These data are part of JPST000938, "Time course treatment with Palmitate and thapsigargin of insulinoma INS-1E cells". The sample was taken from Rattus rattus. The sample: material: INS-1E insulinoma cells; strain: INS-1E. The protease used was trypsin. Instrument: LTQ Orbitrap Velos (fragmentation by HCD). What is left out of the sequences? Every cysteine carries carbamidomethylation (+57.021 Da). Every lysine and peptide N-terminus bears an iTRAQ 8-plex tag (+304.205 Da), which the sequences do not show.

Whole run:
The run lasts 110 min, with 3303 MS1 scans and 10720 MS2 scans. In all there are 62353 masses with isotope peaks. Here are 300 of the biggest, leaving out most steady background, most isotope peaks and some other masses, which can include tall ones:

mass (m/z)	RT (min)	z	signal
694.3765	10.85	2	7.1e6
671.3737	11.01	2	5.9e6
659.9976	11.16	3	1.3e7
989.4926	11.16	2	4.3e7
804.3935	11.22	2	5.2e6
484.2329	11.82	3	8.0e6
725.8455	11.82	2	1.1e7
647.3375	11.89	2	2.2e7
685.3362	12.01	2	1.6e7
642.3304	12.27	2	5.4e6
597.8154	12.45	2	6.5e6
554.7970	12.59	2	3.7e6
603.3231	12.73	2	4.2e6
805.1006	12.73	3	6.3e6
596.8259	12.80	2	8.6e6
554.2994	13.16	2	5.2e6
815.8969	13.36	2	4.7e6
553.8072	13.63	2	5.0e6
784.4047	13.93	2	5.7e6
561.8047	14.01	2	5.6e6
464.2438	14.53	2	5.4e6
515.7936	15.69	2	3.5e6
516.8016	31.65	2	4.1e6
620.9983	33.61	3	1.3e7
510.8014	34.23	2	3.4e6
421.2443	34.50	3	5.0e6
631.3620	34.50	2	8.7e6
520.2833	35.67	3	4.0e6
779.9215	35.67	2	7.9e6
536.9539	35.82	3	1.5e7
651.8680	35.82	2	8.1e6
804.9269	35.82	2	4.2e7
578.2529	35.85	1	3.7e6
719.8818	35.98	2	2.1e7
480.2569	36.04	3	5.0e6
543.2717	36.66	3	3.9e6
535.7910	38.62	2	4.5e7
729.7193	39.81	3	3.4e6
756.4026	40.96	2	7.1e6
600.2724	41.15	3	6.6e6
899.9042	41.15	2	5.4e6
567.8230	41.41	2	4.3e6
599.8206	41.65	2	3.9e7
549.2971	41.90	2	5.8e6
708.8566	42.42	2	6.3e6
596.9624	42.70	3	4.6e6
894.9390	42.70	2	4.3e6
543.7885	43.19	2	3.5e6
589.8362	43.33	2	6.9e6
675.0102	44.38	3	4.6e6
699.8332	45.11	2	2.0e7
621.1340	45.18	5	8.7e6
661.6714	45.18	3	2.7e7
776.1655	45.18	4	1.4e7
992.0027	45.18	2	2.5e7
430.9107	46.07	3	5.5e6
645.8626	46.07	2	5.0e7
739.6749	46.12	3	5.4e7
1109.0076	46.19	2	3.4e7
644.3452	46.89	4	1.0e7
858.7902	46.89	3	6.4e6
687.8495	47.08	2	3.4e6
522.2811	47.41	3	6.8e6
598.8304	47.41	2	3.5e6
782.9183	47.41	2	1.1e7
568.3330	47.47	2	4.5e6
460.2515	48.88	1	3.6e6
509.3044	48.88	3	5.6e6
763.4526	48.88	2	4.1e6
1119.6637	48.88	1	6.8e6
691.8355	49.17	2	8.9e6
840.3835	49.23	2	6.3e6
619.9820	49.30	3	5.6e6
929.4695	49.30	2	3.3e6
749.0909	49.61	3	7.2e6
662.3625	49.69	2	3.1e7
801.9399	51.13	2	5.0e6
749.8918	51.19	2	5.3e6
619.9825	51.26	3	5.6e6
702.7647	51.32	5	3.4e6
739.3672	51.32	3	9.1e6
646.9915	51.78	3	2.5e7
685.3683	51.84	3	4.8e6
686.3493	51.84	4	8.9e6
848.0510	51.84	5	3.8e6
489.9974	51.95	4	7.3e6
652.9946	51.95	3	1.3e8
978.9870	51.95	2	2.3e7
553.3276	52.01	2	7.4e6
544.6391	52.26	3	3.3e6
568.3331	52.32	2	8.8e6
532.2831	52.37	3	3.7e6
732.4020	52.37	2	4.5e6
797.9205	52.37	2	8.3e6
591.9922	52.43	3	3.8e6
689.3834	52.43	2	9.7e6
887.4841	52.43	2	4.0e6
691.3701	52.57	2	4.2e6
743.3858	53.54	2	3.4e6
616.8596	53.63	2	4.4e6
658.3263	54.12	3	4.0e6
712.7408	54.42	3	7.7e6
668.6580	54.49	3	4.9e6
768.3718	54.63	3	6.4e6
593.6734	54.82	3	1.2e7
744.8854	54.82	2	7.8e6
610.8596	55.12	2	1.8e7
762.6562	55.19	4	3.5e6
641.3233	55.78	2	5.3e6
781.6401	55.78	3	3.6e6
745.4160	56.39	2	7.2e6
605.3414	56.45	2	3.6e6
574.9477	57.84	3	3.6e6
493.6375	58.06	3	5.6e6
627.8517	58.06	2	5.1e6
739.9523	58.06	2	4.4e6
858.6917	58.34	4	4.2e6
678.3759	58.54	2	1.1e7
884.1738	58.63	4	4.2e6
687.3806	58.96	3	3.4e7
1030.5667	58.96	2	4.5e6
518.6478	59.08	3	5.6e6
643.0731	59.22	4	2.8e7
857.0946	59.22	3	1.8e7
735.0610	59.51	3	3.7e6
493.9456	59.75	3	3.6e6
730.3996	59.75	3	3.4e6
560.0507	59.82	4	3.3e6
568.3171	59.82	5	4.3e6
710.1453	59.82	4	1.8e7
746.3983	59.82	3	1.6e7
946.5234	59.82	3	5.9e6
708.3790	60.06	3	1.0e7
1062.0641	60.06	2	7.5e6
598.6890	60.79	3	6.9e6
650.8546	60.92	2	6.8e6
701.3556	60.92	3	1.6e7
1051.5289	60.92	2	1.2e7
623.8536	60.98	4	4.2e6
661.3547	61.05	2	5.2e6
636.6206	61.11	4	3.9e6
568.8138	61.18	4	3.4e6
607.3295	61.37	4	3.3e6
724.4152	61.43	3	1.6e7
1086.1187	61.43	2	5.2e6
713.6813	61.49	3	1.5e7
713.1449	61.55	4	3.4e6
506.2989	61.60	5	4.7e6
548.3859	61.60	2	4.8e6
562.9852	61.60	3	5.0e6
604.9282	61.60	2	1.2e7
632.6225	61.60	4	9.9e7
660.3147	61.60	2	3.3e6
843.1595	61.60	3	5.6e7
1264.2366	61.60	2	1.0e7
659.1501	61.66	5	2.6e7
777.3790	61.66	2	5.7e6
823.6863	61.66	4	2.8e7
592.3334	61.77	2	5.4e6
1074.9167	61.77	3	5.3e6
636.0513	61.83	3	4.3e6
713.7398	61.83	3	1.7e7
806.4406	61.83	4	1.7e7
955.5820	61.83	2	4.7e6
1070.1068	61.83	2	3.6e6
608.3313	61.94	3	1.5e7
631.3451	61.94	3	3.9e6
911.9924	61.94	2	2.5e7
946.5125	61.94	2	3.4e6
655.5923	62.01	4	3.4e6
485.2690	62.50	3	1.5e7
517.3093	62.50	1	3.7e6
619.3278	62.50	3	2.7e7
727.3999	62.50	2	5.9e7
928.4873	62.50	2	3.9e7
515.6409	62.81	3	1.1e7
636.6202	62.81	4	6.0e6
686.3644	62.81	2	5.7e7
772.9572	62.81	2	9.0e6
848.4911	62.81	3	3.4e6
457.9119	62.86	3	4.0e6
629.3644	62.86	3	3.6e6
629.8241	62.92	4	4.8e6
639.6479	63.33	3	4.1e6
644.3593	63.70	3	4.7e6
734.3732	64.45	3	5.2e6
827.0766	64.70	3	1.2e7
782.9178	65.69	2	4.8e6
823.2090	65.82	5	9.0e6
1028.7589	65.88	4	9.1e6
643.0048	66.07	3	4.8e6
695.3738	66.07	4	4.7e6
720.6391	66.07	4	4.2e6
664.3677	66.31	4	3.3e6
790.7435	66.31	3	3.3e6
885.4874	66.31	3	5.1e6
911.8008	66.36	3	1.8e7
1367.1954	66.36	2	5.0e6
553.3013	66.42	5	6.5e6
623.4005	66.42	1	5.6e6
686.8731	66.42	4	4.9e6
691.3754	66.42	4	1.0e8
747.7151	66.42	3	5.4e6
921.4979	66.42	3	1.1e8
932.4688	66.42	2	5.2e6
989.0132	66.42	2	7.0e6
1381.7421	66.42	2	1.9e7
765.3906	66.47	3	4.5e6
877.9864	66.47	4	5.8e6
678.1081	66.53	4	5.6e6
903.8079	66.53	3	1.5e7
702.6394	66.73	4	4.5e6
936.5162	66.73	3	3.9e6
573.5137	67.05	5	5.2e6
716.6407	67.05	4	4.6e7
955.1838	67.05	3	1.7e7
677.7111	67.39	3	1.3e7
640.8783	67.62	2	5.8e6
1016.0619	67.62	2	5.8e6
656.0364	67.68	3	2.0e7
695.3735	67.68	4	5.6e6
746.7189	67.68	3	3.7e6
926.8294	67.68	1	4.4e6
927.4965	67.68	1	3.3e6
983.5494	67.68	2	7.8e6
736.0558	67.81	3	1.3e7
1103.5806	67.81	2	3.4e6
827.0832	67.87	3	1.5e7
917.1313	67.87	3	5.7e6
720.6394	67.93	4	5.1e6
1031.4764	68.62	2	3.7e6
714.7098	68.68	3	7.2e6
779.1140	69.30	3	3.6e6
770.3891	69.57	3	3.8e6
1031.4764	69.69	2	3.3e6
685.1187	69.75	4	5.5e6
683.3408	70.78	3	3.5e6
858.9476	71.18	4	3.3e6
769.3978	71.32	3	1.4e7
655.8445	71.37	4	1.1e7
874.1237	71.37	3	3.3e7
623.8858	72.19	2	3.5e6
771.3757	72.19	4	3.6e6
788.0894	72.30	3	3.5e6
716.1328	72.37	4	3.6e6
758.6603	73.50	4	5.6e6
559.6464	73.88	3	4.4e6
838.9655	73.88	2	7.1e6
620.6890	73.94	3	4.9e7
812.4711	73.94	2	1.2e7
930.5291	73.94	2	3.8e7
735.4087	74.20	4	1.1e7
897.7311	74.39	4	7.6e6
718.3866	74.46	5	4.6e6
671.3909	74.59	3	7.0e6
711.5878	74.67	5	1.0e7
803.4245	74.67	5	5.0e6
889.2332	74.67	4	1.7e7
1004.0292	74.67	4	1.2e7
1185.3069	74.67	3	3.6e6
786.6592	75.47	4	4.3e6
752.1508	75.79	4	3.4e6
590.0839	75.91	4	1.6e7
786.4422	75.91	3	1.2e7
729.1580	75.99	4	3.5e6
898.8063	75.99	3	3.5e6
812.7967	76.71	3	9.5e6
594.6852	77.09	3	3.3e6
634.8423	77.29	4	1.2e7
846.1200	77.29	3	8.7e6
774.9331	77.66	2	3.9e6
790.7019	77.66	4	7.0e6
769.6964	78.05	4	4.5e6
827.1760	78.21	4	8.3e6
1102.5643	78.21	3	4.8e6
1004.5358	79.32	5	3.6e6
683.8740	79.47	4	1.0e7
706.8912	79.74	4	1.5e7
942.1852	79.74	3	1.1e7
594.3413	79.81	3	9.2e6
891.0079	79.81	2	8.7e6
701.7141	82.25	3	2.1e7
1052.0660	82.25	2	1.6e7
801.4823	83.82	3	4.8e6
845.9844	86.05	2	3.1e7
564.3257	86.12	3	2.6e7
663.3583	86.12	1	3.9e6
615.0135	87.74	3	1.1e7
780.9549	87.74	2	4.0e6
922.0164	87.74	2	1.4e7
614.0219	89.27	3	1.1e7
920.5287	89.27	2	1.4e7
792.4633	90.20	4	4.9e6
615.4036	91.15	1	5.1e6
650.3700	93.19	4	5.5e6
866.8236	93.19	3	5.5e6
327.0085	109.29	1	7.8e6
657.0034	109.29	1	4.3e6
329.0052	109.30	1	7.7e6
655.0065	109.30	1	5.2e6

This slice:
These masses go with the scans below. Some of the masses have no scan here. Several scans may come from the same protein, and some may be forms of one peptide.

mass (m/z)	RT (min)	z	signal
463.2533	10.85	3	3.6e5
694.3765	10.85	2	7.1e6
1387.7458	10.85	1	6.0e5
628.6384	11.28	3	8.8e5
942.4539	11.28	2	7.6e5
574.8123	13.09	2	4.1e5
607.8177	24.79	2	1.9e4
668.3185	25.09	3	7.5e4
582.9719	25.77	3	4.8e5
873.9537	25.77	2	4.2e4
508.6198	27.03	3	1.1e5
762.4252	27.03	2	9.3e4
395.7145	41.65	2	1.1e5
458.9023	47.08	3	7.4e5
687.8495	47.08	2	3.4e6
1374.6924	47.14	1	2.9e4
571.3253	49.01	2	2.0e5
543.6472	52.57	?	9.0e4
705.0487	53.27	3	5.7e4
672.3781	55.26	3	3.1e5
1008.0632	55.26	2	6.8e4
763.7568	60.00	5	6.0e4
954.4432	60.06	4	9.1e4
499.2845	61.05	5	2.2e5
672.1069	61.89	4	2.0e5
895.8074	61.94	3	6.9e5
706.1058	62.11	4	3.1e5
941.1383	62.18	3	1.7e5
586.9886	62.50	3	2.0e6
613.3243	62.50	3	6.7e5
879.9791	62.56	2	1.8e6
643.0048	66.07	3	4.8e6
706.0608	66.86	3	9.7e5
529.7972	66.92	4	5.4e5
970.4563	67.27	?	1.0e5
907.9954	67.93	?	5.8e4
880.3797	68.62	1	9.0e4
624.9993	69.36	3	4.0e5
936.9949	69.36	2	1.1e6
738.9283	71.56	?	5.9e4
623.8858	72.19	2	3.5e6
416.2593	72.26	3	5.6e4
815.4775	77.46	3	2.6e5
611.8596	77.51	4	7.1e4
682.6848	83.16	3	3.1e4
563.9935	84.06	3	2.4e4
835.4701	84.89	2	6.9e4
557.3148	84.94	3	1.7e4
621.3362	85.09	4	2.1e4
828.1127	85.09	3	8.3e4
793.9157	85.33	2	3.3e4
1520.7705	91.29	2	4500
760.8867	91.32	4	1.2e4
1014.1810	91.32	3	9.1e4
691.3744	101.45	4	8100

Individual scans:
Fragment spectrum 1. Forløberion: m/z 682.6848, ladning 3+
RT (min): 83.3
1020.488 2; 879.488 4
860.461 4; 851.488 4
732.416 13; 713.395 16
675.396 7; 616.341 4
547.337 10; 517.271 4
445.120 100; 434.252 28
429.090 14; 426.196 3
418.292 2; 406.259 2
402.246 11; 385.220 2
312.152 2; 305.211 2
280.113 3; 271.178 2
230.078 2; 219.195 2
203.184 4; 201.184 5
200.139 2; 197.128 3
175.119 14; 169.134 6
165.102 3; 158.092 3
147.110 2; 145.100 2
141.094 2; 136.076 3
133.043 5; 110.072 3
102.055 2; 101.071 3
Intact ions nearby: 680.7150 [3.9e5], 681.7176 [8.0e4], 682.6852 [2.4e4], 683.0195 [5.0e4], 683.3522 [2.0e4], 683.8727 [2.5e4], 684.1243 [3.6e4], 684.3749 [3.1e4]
Rank 1: EIQGFFCFPVDNLR, probability 0.99
Fragment annotation:
175.119	y1
402.246	y3
517.271	y4
616.341	y5
713.395	y6
860.461	y7
1020.488	y8
434.252	b1
547.337	b2
675.396	b3
732.416	b4
879.488	b5
158.092	y1-NH3
271.178	y2-NH3
385.220	y3-NH3
406.259	a1
851.488	a5
169.134	PV-CO internal
197.128	PV internal
230.078	DN internal
312.152	PVD internal
426.196	PVDN internal
101.071	imm(Q)
102.055	imm(E)
133.043	imm(C(cam))
305.211	tag ion

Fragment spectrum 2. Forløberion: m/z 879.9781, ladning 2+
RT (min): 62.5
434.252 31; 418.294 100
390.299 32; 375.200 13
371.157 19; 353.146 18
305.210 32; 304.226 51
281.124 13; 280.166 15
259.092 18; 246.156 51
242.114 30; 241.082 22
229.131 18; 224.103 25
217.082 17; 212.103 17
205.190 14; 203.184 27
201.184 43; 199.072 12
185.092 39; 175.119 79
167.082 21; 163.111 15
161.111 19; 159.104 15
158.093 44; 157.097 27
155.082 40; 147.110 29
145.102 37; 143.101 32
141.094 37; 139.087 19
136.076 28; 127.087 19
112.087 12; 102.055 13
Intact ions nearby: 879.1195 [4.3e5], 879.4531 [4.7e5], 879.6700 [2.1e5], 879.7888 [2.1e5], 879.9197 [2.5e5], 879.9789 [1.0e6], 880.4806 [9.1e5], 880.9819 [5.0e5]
Rank 1: LLPSIGPGSEEEAR, probability 0.90
Fragment annotation:
175.119	y1
246.156	y2
375.200	y3
418.294	b1
158.093	y1-NH3
229.131	y2-NH3
390.299	a1
212.103	GPG internal
224.103	PGS-H2O internal
242.114	PGS internal
371.157	PGSE internal
102.055	imm(E)
112.087	imm(R-NH3)
305.210	tag ion

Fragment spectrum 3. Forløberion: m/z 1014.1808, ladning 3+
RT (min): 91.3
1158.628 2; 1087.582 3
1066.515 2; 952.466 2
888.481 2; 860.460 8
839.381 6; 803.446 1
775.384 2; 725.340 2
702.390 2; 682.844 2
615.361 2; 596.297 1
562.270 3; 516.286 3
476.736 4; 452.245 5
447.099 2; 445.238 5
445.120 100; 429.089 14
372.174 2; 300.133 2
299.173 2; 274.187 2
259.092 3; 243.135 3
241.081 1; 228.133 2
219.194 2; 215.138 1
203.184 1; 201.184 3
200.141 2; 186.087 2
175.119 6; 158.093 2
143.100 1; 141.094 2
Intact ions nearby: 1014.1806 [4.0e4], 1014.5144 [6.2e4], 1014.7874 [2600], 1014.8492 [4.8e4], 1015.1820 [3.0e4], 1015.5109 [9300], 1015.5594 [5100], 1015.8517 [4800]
Rank 1: M(+15.99)GSENLNGQLEEFLANIGTSVQNVR, probability 0.99
Fragment annotation:
175.119	y1
274.187	y2
516.286	y4
615.361	y5
702.390	y6
803.446	y7
860.460	y8
1087.582	y10
1158.628	y11
452.245	b1
596.297	b3
725.340	b4
839.381	b5
952.466	b6
1066.515	b7
158.093	y1-NH3
775.384	b5-CH4SO
888.481	b6-CH4SO
299.173	GQL internal
300.133	NGQ internal
372.174	LEE internal

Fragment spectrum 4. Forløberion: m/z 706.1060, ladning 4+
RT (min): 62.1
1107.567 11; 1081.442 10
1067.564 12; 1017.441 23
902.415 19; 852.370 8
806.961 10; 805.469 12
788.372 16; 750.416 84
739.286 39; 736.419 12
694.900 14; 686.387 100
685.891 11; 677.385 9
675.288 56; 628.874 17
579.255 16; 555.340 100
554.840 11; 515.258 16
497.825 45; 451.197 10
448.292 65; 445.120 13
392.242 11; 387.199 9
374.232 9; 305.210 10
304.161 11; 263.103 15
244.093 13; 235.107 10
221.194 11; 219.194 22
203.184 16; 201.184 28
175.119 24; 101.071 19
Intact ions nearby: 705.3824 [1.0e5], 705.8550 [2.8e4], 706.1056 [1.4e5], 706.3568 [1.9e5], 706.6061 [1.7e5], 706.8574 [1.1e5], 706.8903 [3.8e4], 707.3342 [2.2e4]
Rank 1: SAKVDFDQLQDNLCQM(+15.99)ER, probability 0.99
Fragment annotation:
175.119	y1
304.161	y2
451.197	y3
579.255	y4
739.286	y5
852.370	y6
1081.442	y8
392.242	b1
448.292	b3^2
497.825	b4^2
555.340	b5^2
628.874	b6^2
686.387	b7^2
750.416	b8^2
806.961	b9^2
387.199	y3-CH4SO
515.258	y4-CH4SO
675.288	y5-CH4SO
788.372	y6-CH4SO
902.415	y7-CH4SO
1017.441	y8-CH4SO
677.385	b7-H2O^2
235.107	DF-CO internal
244.093	DQ internal
263.103	DF internal
101.071	imm(Q)
305.210	tag ion

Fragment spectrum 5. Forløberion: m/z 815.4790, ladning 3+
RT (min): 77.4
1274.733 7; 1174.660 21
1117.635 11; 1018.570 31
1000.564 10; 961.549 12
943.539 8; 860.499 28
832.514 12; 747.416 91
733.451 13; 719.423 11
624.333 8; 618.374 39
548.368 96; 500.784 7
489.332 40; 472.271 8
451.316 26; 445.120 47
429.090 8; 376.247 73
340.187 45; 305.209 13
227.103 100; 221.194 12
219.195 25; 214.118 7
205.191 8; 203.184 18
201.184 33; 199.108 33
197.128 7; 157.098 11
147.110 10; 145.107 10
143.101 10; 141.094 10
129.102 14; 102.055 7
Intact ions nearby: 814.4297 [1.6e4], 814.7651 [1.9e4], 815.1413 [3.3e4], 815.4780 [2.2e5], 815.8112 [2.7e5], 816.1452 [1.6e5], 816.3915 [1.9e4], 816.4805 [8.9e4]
Rank 1: AIEEITGVGVPELVNAPK, probability 0.99
Fragment annotation:
451.316	y1
548.368	y2
733.451	y4
832.514	y5
376.247	b1
489.332	b2
618.374	b3
747.416	b4
860.499	b5
961.549	b6
1018.570	b7
1117.635	b8
1174.660	b9
943.539	b6-H2O
1000.564	b7-H2O
719.423	a4
129.102	GV-CO internal
157.098	GV internal
197.128	VP internal
199.108	PE-CO internal
214.118	VN internal
227.103	PE internal
340.187	PEL internal
624.333	PELVNA internal
102.055	imm(E)
305.209	tag ion

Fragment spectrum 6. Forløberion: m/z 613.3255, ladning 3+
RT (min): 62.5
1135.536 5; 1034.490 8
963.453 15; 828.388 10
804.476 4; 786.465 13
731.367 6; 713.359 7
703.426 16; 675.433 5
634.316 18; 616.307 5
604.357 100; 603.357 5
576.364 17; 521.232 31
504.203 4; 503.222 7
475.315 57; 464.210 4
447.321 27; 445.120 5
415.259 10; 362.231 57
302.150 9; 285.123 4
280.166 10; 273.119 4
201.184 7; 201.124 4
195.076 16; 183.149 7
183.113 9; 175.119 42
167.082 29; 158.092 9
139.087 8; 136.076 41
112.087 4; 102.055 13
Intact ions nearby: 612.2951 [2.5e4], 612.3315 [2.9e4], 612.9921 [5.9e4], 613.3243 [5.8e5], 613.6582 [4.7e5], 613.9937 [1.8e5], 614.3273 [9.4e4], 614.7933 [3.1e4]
Rank 1: unknown

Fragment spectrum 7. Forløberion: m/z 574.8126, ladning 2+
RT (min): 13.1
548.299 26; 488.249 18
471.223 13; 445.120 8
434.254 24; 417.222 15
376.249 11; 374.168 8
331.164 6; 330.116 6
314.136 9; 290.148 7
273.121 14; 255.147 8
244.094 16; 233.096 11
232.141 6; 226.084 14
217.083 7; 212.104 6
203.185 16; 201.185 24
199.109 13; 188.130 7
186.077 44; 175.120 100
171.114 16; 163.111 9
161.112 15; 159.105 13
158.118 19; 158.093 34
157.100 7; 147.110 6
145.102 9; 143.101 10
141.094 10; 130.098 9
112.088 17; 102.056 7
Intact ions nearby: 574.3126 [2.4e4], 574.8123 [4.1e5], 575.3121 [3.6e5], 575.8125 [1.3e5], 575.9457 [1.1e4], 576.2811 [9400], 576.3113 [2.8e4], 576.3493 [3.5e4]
Rank 1: ENIPTDR, probability 0.99
Fragment annotation:
175.120	y1
290.148	y2
488.249	y4
434.254	b1
548.299	b2
158.093	y1-NH3
273.121	y2-NH3
374.168	y3-NH3
471.223	y4-NH3
314.136	PTD internal
102.056	imm(E)
112.088	imm(R-NH3)

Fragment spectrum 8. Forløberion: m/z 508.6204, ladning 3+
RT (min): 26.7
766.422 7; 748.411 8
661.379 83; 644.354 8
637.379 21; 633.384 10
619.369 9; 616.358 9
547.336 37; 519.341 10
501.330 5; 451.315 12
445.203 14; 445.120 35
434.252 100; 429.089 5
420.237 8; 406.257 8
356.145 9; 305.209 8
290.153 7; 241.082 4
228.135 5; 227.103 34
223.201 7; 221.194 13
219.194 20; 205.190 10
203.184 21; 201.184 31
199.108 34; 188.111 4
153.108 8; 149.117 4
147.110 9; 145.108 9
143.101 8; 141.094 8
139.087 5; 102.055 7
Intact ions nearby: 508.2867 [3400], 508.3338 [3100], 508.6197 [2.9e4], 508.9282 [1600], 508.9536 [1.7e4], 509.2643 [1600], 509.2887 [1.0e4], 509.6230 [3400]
Rank 1: ELNPEEGK, probability 0.99
Fragment annotation:
451.315	y1
637.379	y3
766.422	y4
434.252	b1
547.336	b2
661.379	b3
619.369	y3-H2O
748.411	y4-H2O
644.354	b3-NH3
406.257	a1
519.341	a2
633.384	a3
199.108	PE-CO internal
227.103	PE internal
228.135	LN internal
356.145	PEE internal
102.055	imm(E)
305.209	tag ion

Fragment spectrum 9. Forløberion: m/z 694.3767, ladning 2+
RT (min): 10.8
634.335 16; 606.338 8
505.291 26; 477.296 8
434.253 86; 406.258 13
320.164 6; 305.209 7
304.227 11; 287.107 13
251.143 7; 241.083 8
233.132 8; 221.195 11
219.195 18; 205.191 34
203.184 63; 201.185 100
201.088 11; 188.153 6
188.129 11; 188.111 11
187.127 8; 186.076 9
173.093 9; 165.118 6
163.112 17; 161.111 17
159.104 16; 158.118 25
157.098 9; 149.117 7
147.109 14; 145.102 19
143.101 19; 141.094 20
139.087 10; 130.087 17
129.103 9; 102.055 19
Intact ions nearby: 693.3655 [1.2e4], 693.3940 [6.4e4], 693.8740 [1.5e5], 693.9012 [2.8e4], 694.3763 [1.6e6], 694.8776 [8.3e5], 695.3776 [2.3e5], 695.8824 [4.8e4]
Rank 1: EAEESSK, probability 0.98
Fragment annotation:
434.253	b1
505.291	b2
634.335	b3
406.258	a1
477.296	a2
606.338	a3
102.055	imm(E)
305.209	tag ion

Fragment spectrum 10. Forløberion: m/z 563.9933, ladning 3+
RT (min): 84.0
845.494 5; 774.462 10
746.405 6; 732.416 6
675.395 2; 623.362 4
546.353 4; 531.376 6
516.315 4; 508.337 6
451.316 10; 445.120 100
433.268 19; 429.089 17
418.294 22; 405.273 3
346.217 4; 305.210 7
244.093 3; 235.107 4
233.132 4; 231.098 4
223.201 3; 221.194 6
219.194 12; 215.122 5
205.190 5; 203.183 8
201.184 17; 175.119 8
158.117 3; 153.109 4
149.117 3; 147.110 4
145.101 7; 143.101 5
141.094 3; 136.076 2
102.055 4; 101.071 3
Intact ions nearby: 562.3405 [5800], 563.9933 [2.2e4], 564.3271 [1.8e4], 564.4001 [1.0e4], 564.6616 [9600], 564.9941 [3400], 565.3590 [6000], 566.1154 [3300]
Rank 1: QIEGLVTEVLER, probability 0.99
Fragment annotation:
175.119	y1
516.315	y4
746.405	y6
433.268	b1
546.353	b2
675.395	b3
732.416	b4
845.494	b5
405.273	a1
101.071	imm(Q)
102.055	imm(E)
305.210	tag ion

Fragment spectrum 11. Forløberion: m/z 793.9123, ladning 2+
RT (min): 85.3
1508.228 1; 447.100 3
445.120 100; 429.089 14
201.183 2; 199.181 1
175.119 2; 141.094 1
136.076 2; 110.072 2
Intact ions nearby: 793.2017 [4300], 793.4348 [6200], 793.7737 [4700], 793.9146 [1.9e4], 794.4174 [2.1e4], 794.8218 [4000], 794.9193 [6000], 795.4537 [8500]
Rank 1: no reliable match

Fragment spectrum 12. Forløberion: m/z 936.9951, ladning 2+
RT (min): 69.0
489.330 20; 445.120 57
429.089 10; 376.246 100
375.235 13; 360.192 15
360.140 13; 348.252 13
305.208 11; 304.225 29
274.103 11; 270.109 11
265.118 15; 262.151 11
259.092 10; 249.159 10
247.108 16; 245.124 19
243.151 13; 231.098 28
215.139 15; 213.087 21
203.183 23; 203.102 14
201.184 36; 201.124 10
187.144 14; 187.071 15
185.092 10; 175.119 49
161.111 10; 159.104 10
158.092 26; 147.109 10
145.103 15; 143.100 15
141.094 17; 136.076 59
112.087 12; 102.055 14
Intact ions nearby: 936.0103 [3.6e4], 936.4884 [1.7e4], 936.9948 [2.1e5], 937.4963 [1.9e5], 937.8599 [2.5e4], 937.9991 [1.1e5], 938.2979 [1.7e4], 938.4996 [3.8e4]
Rank 1: ALYTLSGETEELSR, probability 0.90
Fragment annotation:
175.119	y1
262.151	y2
375.235	y3
376.246	b1
489.330	b2
158.092	y1-NH3
245.124	y2-NH3
348.252	a1
274.103	SGE internal
360.140	ETE internal
102.055	imm(E)
112.087	imm(R-NH3)
136.076	imm(Y)
305.208	tag ion

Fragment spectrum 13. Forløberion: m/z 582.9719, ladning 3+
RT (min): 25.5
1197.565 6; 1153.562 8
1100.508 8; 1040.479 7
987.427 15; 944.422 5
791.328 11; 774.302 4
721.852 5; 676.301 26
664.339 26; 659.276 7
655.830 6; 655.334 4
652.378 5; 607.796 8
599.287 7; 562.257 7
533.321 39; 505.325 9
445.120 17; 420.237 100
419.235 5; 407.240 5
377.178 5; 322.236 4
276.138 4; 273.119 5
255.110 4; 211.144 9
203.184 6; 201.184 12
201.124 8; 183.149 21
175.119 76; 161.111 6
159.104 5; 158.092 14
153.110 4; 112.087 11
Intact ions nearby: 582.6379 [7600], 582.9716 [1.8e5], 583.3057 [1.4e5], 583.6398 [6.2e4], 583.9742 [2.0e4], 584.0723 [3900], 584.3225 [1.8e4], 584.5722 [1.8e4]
Rank 1: DLPLGRDNGQSDR, probability 0.99
Fragment annotation:
175.119	y1
377.178	y3
562.257	y5
676.301	y6
791.328	y7
607.796	y11^2
664.339	y12^2
420.237	b1
533.321	b2
158.092	y1-NH3
273.119	y2-NH3
659.276	y6-NH3
774.302	y7-NH3
987.427	y9-NH3
1100.508	y10-NH3
1197.565	y11-NH3
599.287	y11-NH3^2
655.334	y12-H2O^2
655.830	y12-NH3^2
505.325	a2
183.149	LP-CO internal
211.144	LP internal
112.087	imm(R-NH3)

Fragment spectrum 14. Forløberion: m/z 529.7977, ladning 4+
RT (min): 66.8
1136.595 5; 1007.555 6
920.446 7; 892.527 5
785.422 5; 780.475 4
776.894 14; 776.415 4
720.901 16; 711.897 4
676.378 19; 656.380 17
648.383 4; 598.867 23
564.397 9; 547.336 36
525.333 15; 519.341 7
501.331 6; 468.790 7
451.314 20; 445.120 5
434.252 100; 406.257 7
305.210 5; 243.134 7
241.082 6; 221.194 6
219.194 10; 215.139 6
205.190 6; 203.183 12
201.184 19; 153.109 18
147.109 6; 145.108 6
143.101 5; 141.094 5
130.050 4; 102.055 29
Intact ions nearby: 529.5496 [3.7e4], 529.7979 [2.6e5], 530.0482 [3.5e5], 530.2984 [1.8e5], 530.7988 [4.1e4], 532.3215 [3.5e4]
Rank 1: ELEEDFIRSELK, probability 0.99
Fragment annotation:
451.314	y1
564.397	y2
780.475	y4
468.790	y5^2
525.333	y6^2
598.867	y7^2
656.380	y8^2
720.901	y9^2
785.422	y10^2
434.252	b1
547.336	b2
676.378	b3
920.446	b5
776.894	b10^2
711.897	y9-H2O^2
776.415	y10-H2O^2
406.257	a1
519.341	a2
648.383	a3
215.139	LE-CO internal
243.134	LE internal
102.055	imm(E)
305.210	tag ion

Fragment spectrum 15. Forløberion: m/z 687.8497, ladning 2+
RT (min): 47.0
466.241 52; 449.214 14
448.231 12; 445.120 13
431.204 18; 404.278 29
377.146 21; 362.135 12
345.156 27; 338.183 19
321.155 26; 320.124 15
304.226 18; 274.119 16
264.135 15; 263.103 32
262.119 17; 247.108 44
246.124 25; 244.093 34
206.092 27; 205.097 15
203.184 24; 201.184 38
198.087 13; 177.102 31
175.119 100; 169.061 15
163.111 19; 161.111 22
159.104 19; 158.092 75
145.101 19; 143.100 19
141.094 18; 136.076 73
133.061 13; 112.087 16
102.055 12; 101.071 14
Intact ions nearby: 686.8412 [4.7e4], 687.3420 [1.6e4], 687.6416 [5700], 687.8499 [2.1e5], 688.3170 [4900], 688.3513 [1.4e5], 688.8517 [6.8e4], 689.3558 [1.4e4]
Rank 1: VEGGFDQYR, probability 0.99
Fragment annotation:
175.119	y1
338.183	y2
466.241	y3
404.278	b1
158.092	y1-NH3
321.155	y2-NH3
448.231	y3-H2O
449.214	y3-NH3
244.093	EGG internal
262.119	GGF internal
320.124	GFD internal
377.146	GGFD internal
101.071	imm(Q)
102.055	imm(E)
112.087	imm(R-NH3)
136.076	imm(Y)

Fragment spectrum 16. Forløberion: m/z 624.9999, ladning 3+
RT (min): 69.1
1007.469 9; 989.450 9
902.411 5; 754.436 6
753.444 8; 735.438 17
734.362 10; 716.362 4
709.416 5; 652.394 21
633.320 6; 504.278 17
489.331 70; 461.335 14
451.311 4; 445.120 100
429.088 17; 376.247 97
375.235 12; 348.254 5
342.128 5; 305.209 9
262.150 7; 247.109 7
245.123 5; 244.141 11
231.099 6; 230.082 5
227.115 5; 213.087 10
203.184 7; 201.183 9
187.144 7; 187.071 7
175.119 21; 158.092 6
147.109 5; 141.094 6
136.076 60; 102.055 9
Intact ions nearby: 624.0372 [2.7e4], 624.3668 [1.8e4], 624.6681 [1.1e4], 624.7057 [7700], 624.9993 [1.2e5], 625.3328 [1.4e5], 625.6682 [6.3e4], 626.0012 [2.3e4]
Same neutral mass as scan 12, at another charge and at about the same time. Recurring here: scan 12's b1, b2, y1, y2 and y3.
Rank 1: ALYTLSGETEELSR, probability 0.99
Fragment annotation:
175.119	y1
262.150	y2
375.235	y3
504.278	y4
633.320	y5
734.362	y6
1007.469	y9
376.247	b1
489.331	b2
652.394	b3
753.444	b4
158.092	y1-NH3
244.141	y2-H2O
245.123	y2-NH3
716.362	y6-H2O
902.411	y8-H2O
989.450	y9-H2O
735.438	b4-H2O
348.254	a1
461.335	a2
187.071	GE internal
213.087	ET-H2O internal
231.099	ET internal
102.055	imm(E)
136.076	imm(Y)
305.209	tag ion
754.436	b4 iso1

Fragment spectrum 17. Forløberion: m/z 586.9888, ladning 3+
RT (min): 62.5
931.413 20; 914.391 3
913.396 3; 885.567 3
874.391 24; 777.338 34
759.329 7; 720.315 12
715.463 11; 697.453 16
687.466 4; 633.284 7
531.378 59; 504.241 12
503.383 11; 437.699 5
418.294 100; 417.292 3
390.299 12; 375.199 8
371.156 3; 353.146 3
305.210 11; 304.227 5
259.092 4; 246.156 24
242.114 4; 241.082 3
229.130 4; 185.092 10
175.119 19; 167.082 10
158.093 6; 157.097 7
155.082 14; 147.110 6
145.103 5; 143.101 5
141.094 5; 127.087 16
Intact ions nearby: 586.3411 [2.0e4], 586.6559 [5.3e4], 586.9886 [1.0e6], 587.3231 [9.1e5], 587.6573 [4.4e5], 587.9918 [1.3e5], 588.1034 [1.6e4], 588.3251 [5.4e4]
The same neutral mass as scan 2, in a different charge state and at about the same time. Shared peaks include that scan's b1, y1, y2 and y3.
Rank 1: LLPSIGPGSEEEAR, probability 0.99
Fragment annotation:
175.119	y1
246.156	y2
375.199	y3
504.241	y4
633.284	y5
720.315	y6
777.338	y7
874.391	y8
437.699	y8^2
931.413	y9
418.294	b1
531.378	b2
715.463	b4
885.567	b6
158.093	y1-NH3
229.130	y2-NH3
759.329	y7-H2O
913.396	y9-H2O
914.391	y9-NH3
697.453	b4-H2O
390.299	a1
503.383	a2
687.466	a4
127.087	GP-CO internal
155.082	GP internal
157.097	PS-CO internal
167.082	PS-H2O internal
185.092	PS internal
241.082	EE-H2O internal
242.114	PGS internal
259.092	EE internal
371.156	PGSE internal
305.210	tag ion

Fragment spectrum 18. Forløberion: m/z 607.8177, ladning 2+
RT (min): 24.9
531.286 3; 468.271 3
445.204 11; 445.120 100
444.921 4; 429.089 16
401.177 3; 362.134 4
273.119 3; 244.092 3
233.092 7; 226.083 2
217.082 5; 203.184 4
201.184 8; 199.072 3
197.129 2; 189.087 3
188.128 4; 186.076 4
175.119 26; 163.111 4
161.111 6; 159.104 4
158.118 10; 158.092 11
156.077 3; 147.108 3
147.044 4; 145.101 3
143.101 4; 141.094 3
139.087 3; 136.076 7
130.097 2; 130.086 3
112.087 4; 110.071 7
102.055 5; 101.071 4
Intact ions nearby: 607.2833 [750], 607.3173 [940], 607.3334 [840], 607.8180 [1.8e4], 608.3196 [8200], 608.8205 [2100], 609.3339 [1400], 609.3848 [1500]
Rank 1: YSEIQDR, probability 0.99
Fragment annotation:
175.119	y1
531.286	y4
468.271	b1
158.092	y1-NH3
273.119	y2-NH3
401.177	y3-NH3
101.071	imm(Q)
102.055	imm(E)
112.087	imm(R-NH3)
136.076	imm(Y)

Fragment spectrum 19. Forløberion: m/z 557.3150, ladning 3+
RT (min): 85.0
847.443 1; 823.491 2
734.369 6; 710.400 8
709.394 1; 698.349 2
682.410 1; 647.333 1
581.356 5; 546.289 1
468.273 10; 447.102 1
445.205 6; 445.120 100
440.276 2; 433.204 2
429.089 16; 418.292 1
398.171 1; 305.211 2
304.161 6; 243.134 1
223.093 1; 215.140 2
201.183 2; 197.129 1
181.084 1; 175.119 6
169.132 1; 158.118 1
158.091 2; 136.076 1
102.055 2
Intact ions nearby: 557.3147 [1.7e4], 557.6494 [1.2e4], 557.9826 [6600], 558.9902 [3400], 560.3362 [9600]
Rank 1: YLELISTIEER, probability 0.99
Fragment annotation:
175.119	y1
304.161	y2
433.204	y3
546.289	y4
647.333	y5
734.369	y6
847.443	y7
468.273	b1
581.356	b2
710.400	b3
823.491	b4
158.091	y1-NH3
440.276	a1
682.410	a3
102.055	imm(E)
136.076	imm(Y)
305.211	tag ion

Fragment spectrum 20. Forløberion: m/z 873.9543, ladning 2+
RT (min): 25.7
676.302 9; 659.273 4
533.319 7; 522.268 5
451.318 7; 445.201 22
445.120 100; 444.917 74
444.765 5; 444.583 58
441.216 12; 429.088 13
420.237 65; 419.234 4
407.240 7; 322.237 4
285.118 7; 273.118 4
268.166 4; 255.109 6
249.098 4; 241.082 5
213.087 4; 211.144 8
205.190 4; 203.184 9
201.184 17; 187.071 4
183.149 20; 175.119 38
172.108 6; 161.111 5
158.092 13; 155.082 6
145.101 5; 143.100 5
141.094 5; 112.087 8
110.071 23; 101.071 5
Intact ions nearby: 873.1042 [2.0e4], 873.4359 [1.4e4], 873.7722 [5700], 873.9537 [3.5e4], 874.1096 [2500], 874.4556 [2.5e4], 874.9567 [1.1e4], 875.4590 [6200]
Same neutral mass as scan 13, at another charge and at about the same time. Recurring here: that scan's b1, b2, y1 and y6.
Rank 1: DLPLGRDNGQSDR, probability 0.90
Fragment annotation:
175.119	y1
676.302	y6
420.237	b1
533.319	b2
158.092	y1-NH3
273.118	y2-NH3
659.273	y6-NH3
268.166	PLG internal
101.071	imm(Q)
112.087	imm(R-NH3)

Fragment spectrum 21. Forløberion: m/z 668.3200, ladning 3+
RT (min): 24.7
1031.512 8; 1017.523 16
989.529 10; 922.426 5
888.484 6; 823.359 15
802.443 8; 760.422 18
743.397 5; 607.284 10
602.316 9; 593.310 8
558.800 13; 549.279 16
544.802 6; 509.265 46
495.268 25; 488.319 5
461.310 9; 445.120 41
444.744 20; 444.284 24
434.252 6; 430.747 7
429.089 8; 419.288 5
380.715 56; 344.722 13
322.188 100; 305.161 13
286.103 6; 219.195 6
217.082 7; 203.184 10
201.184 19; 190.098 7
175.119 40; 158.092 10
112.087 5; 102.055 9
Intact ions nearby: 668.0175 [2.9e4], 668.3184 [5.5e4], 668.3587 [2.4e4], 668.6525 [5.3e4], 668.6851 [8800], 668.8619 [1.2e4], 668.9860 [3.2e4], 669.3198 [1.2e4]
Rank 1: RPSDQEVSESM(+15.99)DFR, probability 0.99
Fragment annotation:
175.119	y1
322.188	y2
461.310	b1
760.422	b4
380.715	b4^2
888.484	b5
444.744	b5^2
1017.523	b6
509.265	b6^2
558.800	b7^2
602.316	b8^2
158.092	y1-NH3
305.161	y2-NH3
607.284	y5-CH4SO
823.359	y7-CH4SO
922.426	y8-CH4SO
743.397	b4-NH3
593.310	b8-H2O^2
989.529	a6
217.082	SE internal
102.055	imm(E)
112.087	imm(R-NH3)

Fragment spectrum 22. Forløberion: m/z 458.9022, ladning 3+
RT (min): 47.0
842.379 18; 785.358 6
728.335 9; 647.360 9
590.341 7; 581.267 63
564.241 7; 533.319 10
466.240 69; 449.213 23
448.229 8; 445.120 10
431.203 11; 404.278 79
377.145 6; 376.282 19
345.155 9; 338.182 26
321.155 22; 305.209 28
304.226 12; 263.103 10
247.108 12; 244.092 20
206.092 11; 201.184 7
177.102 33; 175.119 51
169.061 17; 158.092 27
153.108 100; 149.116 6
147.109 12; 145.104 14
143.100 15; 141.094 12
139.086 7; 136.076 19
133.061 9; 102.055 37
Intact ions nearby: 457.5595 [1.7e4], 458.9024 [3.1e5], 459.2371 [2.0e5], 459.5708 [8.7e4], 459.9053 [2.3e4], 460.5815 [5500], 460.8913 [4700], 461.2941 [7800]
The same neutral mass as scan 15, at another charge and at about the same time. Recurring here: scan 15's b1, y1, y2 and y3.
Rank 1: VEGGFDQYR, probability 0.99
Fragment annotation:
175.119	y1
338.182	y2
466.240	y3
581.267	y4
728.335	y5
785.358	y6
842.379	y7
404.278	b1
533.319	b2
590.341	b3
647.360	b4
158.092	y1-NH3
321.155	y2-NH3
448.229	y3-H2O
449.213	y3-NH3
564.241	y4-NH3
376.282	a1
244.092	DQ internal
263.103	FD internal
377.145	GGFD internal
102.055	imm(E)
136.076	imm(Y)
305.209	tag ion

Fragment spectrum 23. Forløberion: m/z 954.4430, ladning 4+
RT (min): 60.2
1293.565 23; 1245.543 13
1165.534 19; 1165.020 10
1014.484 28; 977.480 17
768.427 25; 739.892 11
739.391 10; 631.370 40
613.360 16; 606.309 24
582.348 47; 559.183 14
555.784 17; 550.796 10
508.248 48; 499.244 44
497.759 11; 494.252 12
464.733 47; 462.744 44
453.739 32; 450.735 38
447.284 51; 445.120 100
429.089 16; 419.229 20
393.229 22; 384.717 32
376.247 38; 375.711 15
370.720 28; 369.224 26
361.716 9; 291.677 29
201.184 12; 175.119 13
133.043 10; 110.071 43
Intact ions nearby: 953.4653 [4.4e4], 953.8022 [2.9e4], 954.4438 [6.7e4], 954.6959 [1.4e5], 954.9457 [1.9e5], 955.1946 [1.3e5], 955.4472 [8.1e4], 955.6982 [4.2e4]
Rank 1: AAPSHCSLTPCGEDYEEEGLELAPEADGRPPR, probability 0.90
Fragment annotation:
175.119	y1
369.224	y3
582.348	y5
291.677	y5^2
497.759	y9^2
739.391	y14^2
1014.484	y18^2
1165.020	y21^2
1293.565	y23^2
376.247	b1
447.284	b2
631.370	b4
768.427	b5
384.717	b5^2
464.733	b6^2
508.248	b7^2
977.480	y9-NH3
613.360	b4-H2O
375.711	b5-H2O^2
499.244	b7-H2O^2
555.784	b8-H2O^2
606.309	b9-H2O^2
1245.543	b20-H2O^2
559.183	PCGED internal
110.071	imm(H)
133.043	imm(C(cam))
739.892	y14^2 iso1
1165.534	y21^2 iso1

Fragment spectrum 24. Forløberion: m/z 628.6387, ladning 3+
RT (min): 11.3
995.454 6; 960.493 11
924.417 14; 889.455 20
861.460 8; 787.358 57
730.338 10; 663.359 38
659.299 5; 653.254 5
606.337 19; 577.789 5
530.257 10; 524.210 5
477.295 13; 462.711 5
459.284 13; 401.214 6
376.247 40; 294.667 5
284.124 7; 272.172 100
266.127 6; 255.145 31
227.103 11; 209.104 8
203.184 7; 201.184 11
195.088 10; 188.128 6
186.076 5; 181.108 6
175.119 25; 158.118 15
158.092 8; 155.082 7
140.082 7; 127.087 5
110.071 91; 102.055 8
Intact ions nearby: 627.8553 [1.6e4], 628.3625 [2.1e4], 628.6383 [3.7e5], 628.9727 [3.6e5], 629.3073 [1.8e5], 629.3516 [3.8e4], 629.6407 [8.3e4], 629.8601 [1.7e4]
Rank 1: ATEGPEAHGAEEEPR, probability 0.99
Fragment annotation:
175.119	y1
272.172	y2
401.214	y3
530.257	y4
659.299	y5
730.338	y6
787.358	y7
924.417	y8
462.711	y8^2
995.454	y9
376.247	b1
477.295	b2
606.337	b3
663.359	b4
889.455	b6
960.493	b7
577.789	b9^2
158.092	y1-NH3
255.145	y2-NH3
459.284	b2-H2O
861.460	a6
127.087	GP-CO internal
155.082	GP internal
181.108	AH-CO internal
195.088	HG internal
209.104	AH internal
227.103	PE internal
266.127	AHG internal
284.124	EGP internal
102.055	imm(E)
110.071	imm(H)

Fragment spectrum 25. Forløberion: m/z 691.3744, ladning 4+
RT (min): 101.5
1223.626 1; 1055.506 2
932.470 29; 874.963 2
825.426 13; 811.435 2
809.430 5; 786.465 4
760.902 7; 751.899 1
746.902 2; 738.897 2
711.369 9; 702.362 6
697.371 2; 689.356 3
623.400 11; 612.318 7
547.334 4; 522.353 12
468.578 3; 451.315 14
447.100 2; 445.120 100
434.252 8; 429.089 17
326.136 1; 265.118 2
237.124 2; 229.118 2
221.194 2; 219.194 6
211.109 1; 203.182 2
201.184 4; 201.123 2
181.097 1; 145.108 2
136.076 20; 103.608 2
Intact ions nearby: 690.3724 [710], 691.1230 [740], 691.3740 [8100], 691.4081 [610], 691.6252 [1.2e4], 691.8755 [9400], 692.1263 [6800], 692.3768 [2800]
Rank 1: EIFDSRGNPTVEVDLYTAK, probability 0.99
Fragment annotation:
451.315	y1
522.353	y2
623.400	y3
786.465	y4
434.252	b1
547.334	b2
809.430	b4
1223.626	b8
612.318	b8^2
711.369	b10^2
760.902	b11^2
825.426	b12^2
874.963	b13^2
932.470	b14^2
702.362	b10-H2O^2
751.899	b11-H2O^2
201.123	TV internal
211.109	VE-H2O internal
229.118	VE internal
237.124	YT-CO internal
265.118	YT internal
136.076	imm(Y)

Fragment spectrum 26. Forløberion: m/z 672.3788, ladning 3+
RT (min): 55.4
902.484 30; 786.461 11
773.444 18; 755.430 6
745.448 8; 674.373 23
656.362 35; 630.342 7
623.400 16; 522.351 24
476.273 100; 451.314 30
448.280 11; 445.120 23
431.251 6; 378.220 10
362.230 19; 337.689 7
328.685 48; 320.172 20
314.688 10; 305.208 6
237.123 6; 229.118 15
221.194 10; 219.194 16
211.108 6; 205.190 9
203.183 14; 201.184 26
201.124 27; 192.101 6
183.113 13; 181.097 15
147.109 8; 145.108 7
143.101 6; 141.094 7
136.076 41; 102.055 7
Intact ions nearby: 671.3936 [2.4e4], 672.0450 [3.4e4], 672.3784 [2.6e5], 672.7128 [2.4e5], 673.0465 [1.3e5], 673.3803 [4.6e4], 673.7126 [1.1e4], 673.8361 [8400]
Relative to scan 25, the neutral mass is about 747.35 Da lighter. Recurring here: that scan's y1, y2, y3 and y4. Moved by the same mass: scan 25's b8 to 476.273 (b2 here).
Rank 1: GNPTVEVDLYTAK, probability 0.99
Fragment annotation:
451.314	y1
522.351	y2
623.400	y3
786.461	y4
362.230	b1
476.273	b2
674.373	b4
773.444	b5
902.484	b6
656.362	b4-H2O
755.430	b5-H2O
448.280	a2
745.448	a5
183.113	TV-H2O internal
201.124	TV internal
211.108	VE-H2O internal
229.118	VE internal
102.055	imm(E)
136.076	imm(Y)
305.208	tag ion

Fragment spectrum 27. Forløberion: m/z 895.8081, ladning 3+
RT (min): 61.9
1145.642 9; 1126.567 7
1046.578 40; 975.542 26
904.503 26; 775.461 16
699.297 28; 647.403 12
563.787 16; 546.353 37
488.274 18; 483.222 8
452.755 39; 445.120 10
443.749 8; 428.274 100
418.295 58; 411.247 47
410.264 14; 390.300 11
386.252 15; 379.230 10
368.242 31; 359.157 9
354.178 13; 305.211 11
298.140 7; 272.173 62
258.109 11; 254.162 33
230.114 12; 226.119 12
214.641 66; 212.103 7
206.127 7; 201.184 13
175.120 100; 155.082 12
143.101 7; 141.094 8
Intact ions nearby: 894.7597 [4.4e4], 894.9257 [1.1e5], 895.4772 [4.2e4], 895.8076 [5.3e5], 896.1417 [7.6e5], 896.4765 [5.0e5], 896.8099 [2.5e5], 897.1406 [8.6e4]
Rank 1: IQTQEAAVIDSVPGAQETDPRR, probability 0.99
Fragment annotation:
175.120	y1
428.274	y3
214.641	y3^2
1126.567	y10
563.787	y10^2
418.295	b1
546.353	b2
647.403	b3
775.461	b4
904.503	b5
975.542	b6
1046.578	b7
1145.642	b8
410.264	y3-H2O
411.247	y3-NH3
206.127	y3-NH3^2
390.300	a1
155.082	PG internal
212.103	QT-H2O internal
226.119	PGA internal
230.114	QT internal
254.162	PR internal
258.109	QE internal
354.178	PGAQ internal
359.157	TQE internal
483.222	PGAQE internal
305.211	tag ion

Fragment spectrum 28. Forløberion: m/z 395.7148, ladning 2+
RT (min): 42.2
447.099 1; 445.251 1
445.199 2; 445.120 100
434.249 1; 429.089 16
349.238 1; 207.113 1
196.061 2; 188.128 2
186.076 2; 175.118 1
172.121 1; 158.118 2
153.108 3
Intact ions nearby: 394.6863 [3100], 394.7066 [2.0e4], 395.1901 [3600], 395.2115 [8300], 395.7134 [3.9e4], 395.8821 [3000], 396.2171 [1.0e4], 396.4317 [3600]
Rank 1: no confident match

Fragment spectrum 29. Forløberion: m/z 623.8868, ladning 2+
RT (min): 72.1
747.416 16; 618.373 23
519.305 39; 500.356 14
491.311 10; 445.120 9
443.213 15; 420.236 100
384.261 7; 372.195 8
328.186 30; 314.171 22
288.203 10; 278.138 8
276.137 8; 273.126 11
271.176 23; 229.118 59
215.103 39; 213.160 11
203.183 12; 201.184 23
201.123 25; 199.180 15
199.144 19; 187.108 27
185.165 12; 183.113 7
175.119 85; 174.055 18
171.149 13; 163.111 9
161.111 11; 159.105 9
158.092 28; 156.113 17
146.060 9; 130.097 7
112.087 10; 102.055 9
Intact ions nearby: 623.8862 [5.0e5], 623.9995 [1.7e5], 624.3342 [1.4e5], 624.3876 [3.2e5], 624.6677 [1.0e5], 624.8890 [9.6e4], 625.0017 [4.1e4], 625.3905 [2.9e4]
Rank 1: DVVEVLLR, probability 0.99
Fragment annotation:
175.119	y1
288.203	y2
500.356	y4
420.236	b1
519.305	b2
618.373	b3
747.416	b4
158.092	y1-NH3
271.176	y2-NH3
384.261	y3-NH3
491.311	a2
171.149	VV-CO internal
185.165	VL-CO internal
199.144	VV internal
201.123	VE-CO internal
213.160	VL internal
229.118	VE internal
328.186	VVE internal
102.055	imm(E)
112.087	imm(R-NH3)

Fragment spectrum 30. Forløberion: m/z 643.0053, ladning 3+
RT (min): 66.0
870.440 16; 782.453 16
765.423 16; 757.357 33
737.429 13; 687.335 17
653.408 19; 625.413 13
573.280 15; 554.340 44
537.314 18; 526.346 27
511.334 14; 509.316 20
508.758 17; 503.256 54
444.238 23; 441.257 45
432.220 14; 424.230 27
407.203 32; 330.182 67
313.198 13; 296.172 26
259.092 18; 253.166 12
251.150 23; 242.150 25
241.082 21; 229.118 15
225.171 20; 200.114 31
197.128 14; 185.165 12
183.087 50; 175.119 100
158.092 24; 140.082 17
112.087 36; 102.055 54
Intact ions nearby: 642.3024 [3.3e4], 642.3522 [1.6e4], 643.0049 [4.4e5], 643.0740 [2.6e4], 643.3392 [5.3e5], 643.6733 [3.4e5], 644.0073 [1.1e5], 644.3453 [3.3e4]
Rank 1: unknown

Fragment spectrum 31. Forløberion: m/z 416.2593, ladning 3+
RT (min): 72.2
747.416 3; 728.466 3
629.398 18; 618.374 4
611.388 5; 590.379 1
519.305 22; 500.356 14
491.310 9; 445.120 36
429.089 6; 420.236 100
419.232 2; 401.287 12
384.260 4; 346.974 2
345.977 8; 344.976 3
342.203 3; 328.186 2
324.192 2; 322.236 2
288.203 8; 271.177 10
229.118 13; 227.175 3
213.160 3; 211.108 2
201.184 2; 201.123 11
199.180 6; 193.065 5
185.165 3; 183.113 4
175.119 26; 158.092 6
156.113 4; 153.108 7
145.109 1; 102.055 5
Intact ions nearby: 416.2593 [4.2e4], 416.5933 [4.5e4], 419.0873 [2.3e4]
The same neutral mass as scan 29, in a different charge state and at about the same time. Shared peaks include scan 29's b1, b2, b3, b4, y1, y2 and y4.
Rank 1: DVVEVLLR, probability 0.99
Fragment annotation:
175.119	y1
288.203	y2
401.287	y3
500.356	y4
629.398	y5
728.466	y6
420.236	b1
519.305	b2
618.374	b3
747.416	b4
158.092	y1-NH3
271.177	y2-NH3
384.260	y3-NH3
611.388	y5-H2O
491.310	a2
590.379	a3
185.165	VL-CO internal
199.180	LL-CO internal
201.123	VE-CO internal
211.108	VE-H2O internal
213.160	VL internal
227.175	LL internal
229.118	VE internal
324.192	EVL-H2O internal
328.186	VVE internal
342.203	EVL internal
102.055	imm(E)

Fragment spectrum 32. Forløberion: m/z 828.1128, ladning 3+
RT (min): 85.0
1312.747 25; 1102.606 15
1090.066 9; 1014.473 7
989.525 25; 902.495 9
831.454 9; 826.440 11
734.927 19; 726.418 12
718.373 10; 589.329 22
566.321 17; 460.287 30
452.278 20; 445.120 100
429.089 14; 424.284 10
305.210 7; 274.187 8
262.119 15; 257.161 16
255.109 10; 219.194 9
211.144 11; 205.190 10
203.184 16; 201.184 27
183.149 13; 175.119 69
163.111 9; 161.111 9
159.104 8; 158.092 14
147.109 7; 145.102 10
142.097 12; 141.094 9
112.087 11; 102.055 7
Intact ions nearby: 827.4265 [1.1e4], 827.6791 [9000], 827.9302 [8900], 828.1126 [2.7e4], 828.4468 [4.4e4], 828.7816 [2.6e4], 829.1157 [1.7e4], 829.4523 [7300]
Rank 1: FNFDADRPLLSALEESVVR, probability 0.99
Fragment annotation:
175.119	y1
274.187	y2
460.287	y4
589.329	y5
718.373	y6
831.454	y7
902.495	y8
989.525	y9
1102.606	y10
1312.747	y12
734.927	y13^2
452.278	b1
566.321	b2
1014.473	b6
826.440	b12^2
158.092	y1-NH3
257.161	y2-NH3
726.418	y13-NH3^2
424.284	a1
183.149	PL-CO internal
211.144	PL internal
262.119	NF internal
102.055	imm(E)
112.087	imm(R-NH3)
305.210	tag ion

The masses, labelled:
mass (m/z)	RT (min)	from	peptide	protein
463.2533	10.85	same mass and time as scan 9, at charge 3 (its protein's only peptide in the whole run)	EAEESSK	Srpra (rests on one peptide)
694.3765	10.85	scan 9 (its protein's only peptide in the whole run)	EAEESSK	Srpra (rests on one peptide)
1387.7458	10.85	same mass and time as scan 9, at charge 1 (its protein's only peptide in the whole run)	EAEESSK	Srpra (rests on one peptide)
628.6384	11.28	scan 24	ATEGPEAHGAEEEPR	Slk
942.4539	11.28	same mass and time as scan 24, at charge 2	ATEGPEAHGAEEEPR	Slk
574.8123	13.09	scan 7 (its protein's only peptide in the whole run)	ENIPTDR	Pre-mRNA-processing factor 6 (A0A8I6AW80) (rests on one peptide)
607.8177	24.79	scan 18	YSEIQDR	Macf1
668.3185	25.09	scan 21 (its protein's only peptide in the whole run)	RPSDQEVSESM(+15.99)DFR	Rel (rests on one peptide)
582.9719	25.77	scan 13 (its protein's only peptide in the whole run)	DLPLGRDNGQSDR	Crmp1 (rests on one peptide)
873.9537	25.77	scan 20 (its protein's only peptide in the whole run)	DLPLGRDNGQSDR	Crmp1 (rests on one peptide)
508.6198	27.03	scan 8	ELNPEEGK	Macf1
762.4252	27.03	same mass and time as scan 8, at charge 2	ELNPEEGK	Macf1
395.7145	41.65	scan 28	unassigned	-
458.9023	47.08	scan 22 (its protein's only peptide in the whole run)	VEGGFDQYR	Abcf3 (rests on one peptide)
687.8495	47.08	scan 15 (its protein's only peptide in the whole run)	VEGGFDQYR	Abcf3 (rests on one peptide)
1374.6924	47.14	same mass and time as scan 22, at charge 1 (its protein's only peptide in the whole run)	VEGGFDQYR	Abcf3 (rests on one peptide)
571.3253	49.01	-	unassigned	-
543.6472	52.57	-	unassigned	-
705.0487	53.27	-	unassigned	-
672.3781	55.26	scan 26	GNPTVEVDLYTAK	Eno1
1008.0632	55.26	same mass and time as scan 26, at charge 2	GNPTVEVDLYTAK	Eno1
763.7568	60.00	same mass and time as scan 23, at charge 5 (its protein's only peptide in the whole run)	AAPSHCSLTPCGEDYEEEGLELAPEADGRPPR	Arhgef40 (rests on one peptide)
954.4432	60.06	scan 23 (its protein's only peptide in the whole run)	AAPSHCSLTPCGEDYEEEGLELAPEADGRPPR	Arhgef40 (rests on one peptide)
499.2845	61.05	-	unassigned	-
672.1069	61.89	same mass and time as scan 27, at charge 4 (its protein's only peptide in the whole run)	IQTQEAAVIDSVPGAQETDPRR	Pop1 (rests on one peptide)
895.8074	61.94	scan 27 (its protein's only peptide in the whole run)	IQTQEAAVIDSVPGAQETDPRR	Pop1 (rests on one peptide)
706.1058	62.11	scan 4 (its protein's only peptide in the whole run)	SAKVDFDQLQDNLCQM(+15.99)ER	Fhod3 (rests on one peptide)
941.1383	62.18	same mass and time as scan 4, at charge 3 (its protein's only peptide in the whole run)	SAKVDFDQLQDNLCQM(+15.99)ER	Fhod3 (rests on one peptide)
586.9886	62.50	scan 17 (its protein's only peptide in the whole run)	LLPSIGPGSEEEAR	Cfap53 (rests on one peptide)
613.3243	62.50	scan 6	unassigned	-
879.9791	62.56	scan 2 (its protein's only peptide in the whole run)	LLPSIGPGSEEEAR	Cfap53 (rests on one peptide)
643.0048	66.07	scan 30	unassigned	-
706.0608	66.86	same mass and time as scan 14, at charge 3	ELEEDFIRSELK	Cotl1
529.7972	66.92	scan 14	ELEEDFIRSELK	Cotl1
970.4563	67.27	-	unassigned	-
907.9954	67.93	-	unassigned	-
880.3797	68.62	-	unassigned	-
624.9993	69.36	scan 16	ALYTLSGETEELSR	Camsap3
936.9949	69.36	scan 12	ALYTLSGETEELSR	Camsap3
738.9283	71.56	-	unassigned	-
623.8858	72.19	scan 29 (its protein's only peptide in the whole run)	DVVEVLLR	Anks1a (rests on one peptide)
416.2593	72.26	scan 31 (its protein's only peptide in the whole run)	DVVEVLLR	Anks1a (rests on one peptide)
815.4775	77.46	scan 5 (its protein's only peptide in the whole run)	AIEEITGVGVPELVNAPK	Fancd2 (rests on one peptide)
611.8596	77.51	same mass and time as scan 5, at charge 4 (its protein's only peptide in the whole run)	AIEEITGVGVPELVNAPK	Fancd2 (rests on one peptide)
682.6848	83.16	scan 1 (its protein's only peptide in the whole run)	EIQGFFCFPVDNLR	Prpsap1 (rests on one peptide)
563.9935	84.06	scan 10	QIEGLVTEVLER	Os9
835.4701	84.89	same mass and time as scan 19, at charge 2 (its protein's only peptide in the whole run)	YLELISTIEER	Ift122 (rests on one peptide)
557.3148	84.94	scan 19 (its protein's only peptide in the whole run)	YLELISTIEER	Ift122 (rests on one peptide)
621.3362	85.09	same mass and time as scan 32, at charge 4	FNFDADRPLLSALEESVVR	Smg5
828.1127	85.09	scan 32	FNFDADRPLLSALEESVVR	Smg5
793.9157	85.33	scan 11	unassigned	-
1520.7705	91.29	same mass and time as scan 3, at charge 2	M(+15.99)GSENLNGQLEEFLANIGTSVQNVR	Appl1
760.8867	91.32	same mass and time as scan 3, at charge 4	M(+15.99)GSENLNGQLEEFLANIGTSVQNVR	Appl1
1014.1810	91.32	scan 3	M(+15.99)GSENLNGQLEEFLANIGTSVQNVR	Appl1
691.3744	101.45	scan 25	EIFDSRGNPTVEVDLYTAK	Eno1

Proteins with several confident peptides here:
- Scans 8 and 18: 2 peptides of Microtubule-actin cross-linking factor 1 (Macf1, D3ZHV2, Rattus norvegicus). These scans cover residues 3476-3482 and 3891-3898 of its 5430 residues.
- Scans 25 and 26: 2 peptides of Alpha-enolase (Eno1, P04764, Rattus norvegicus). These scans cover residues 10-28 of its 434 residues.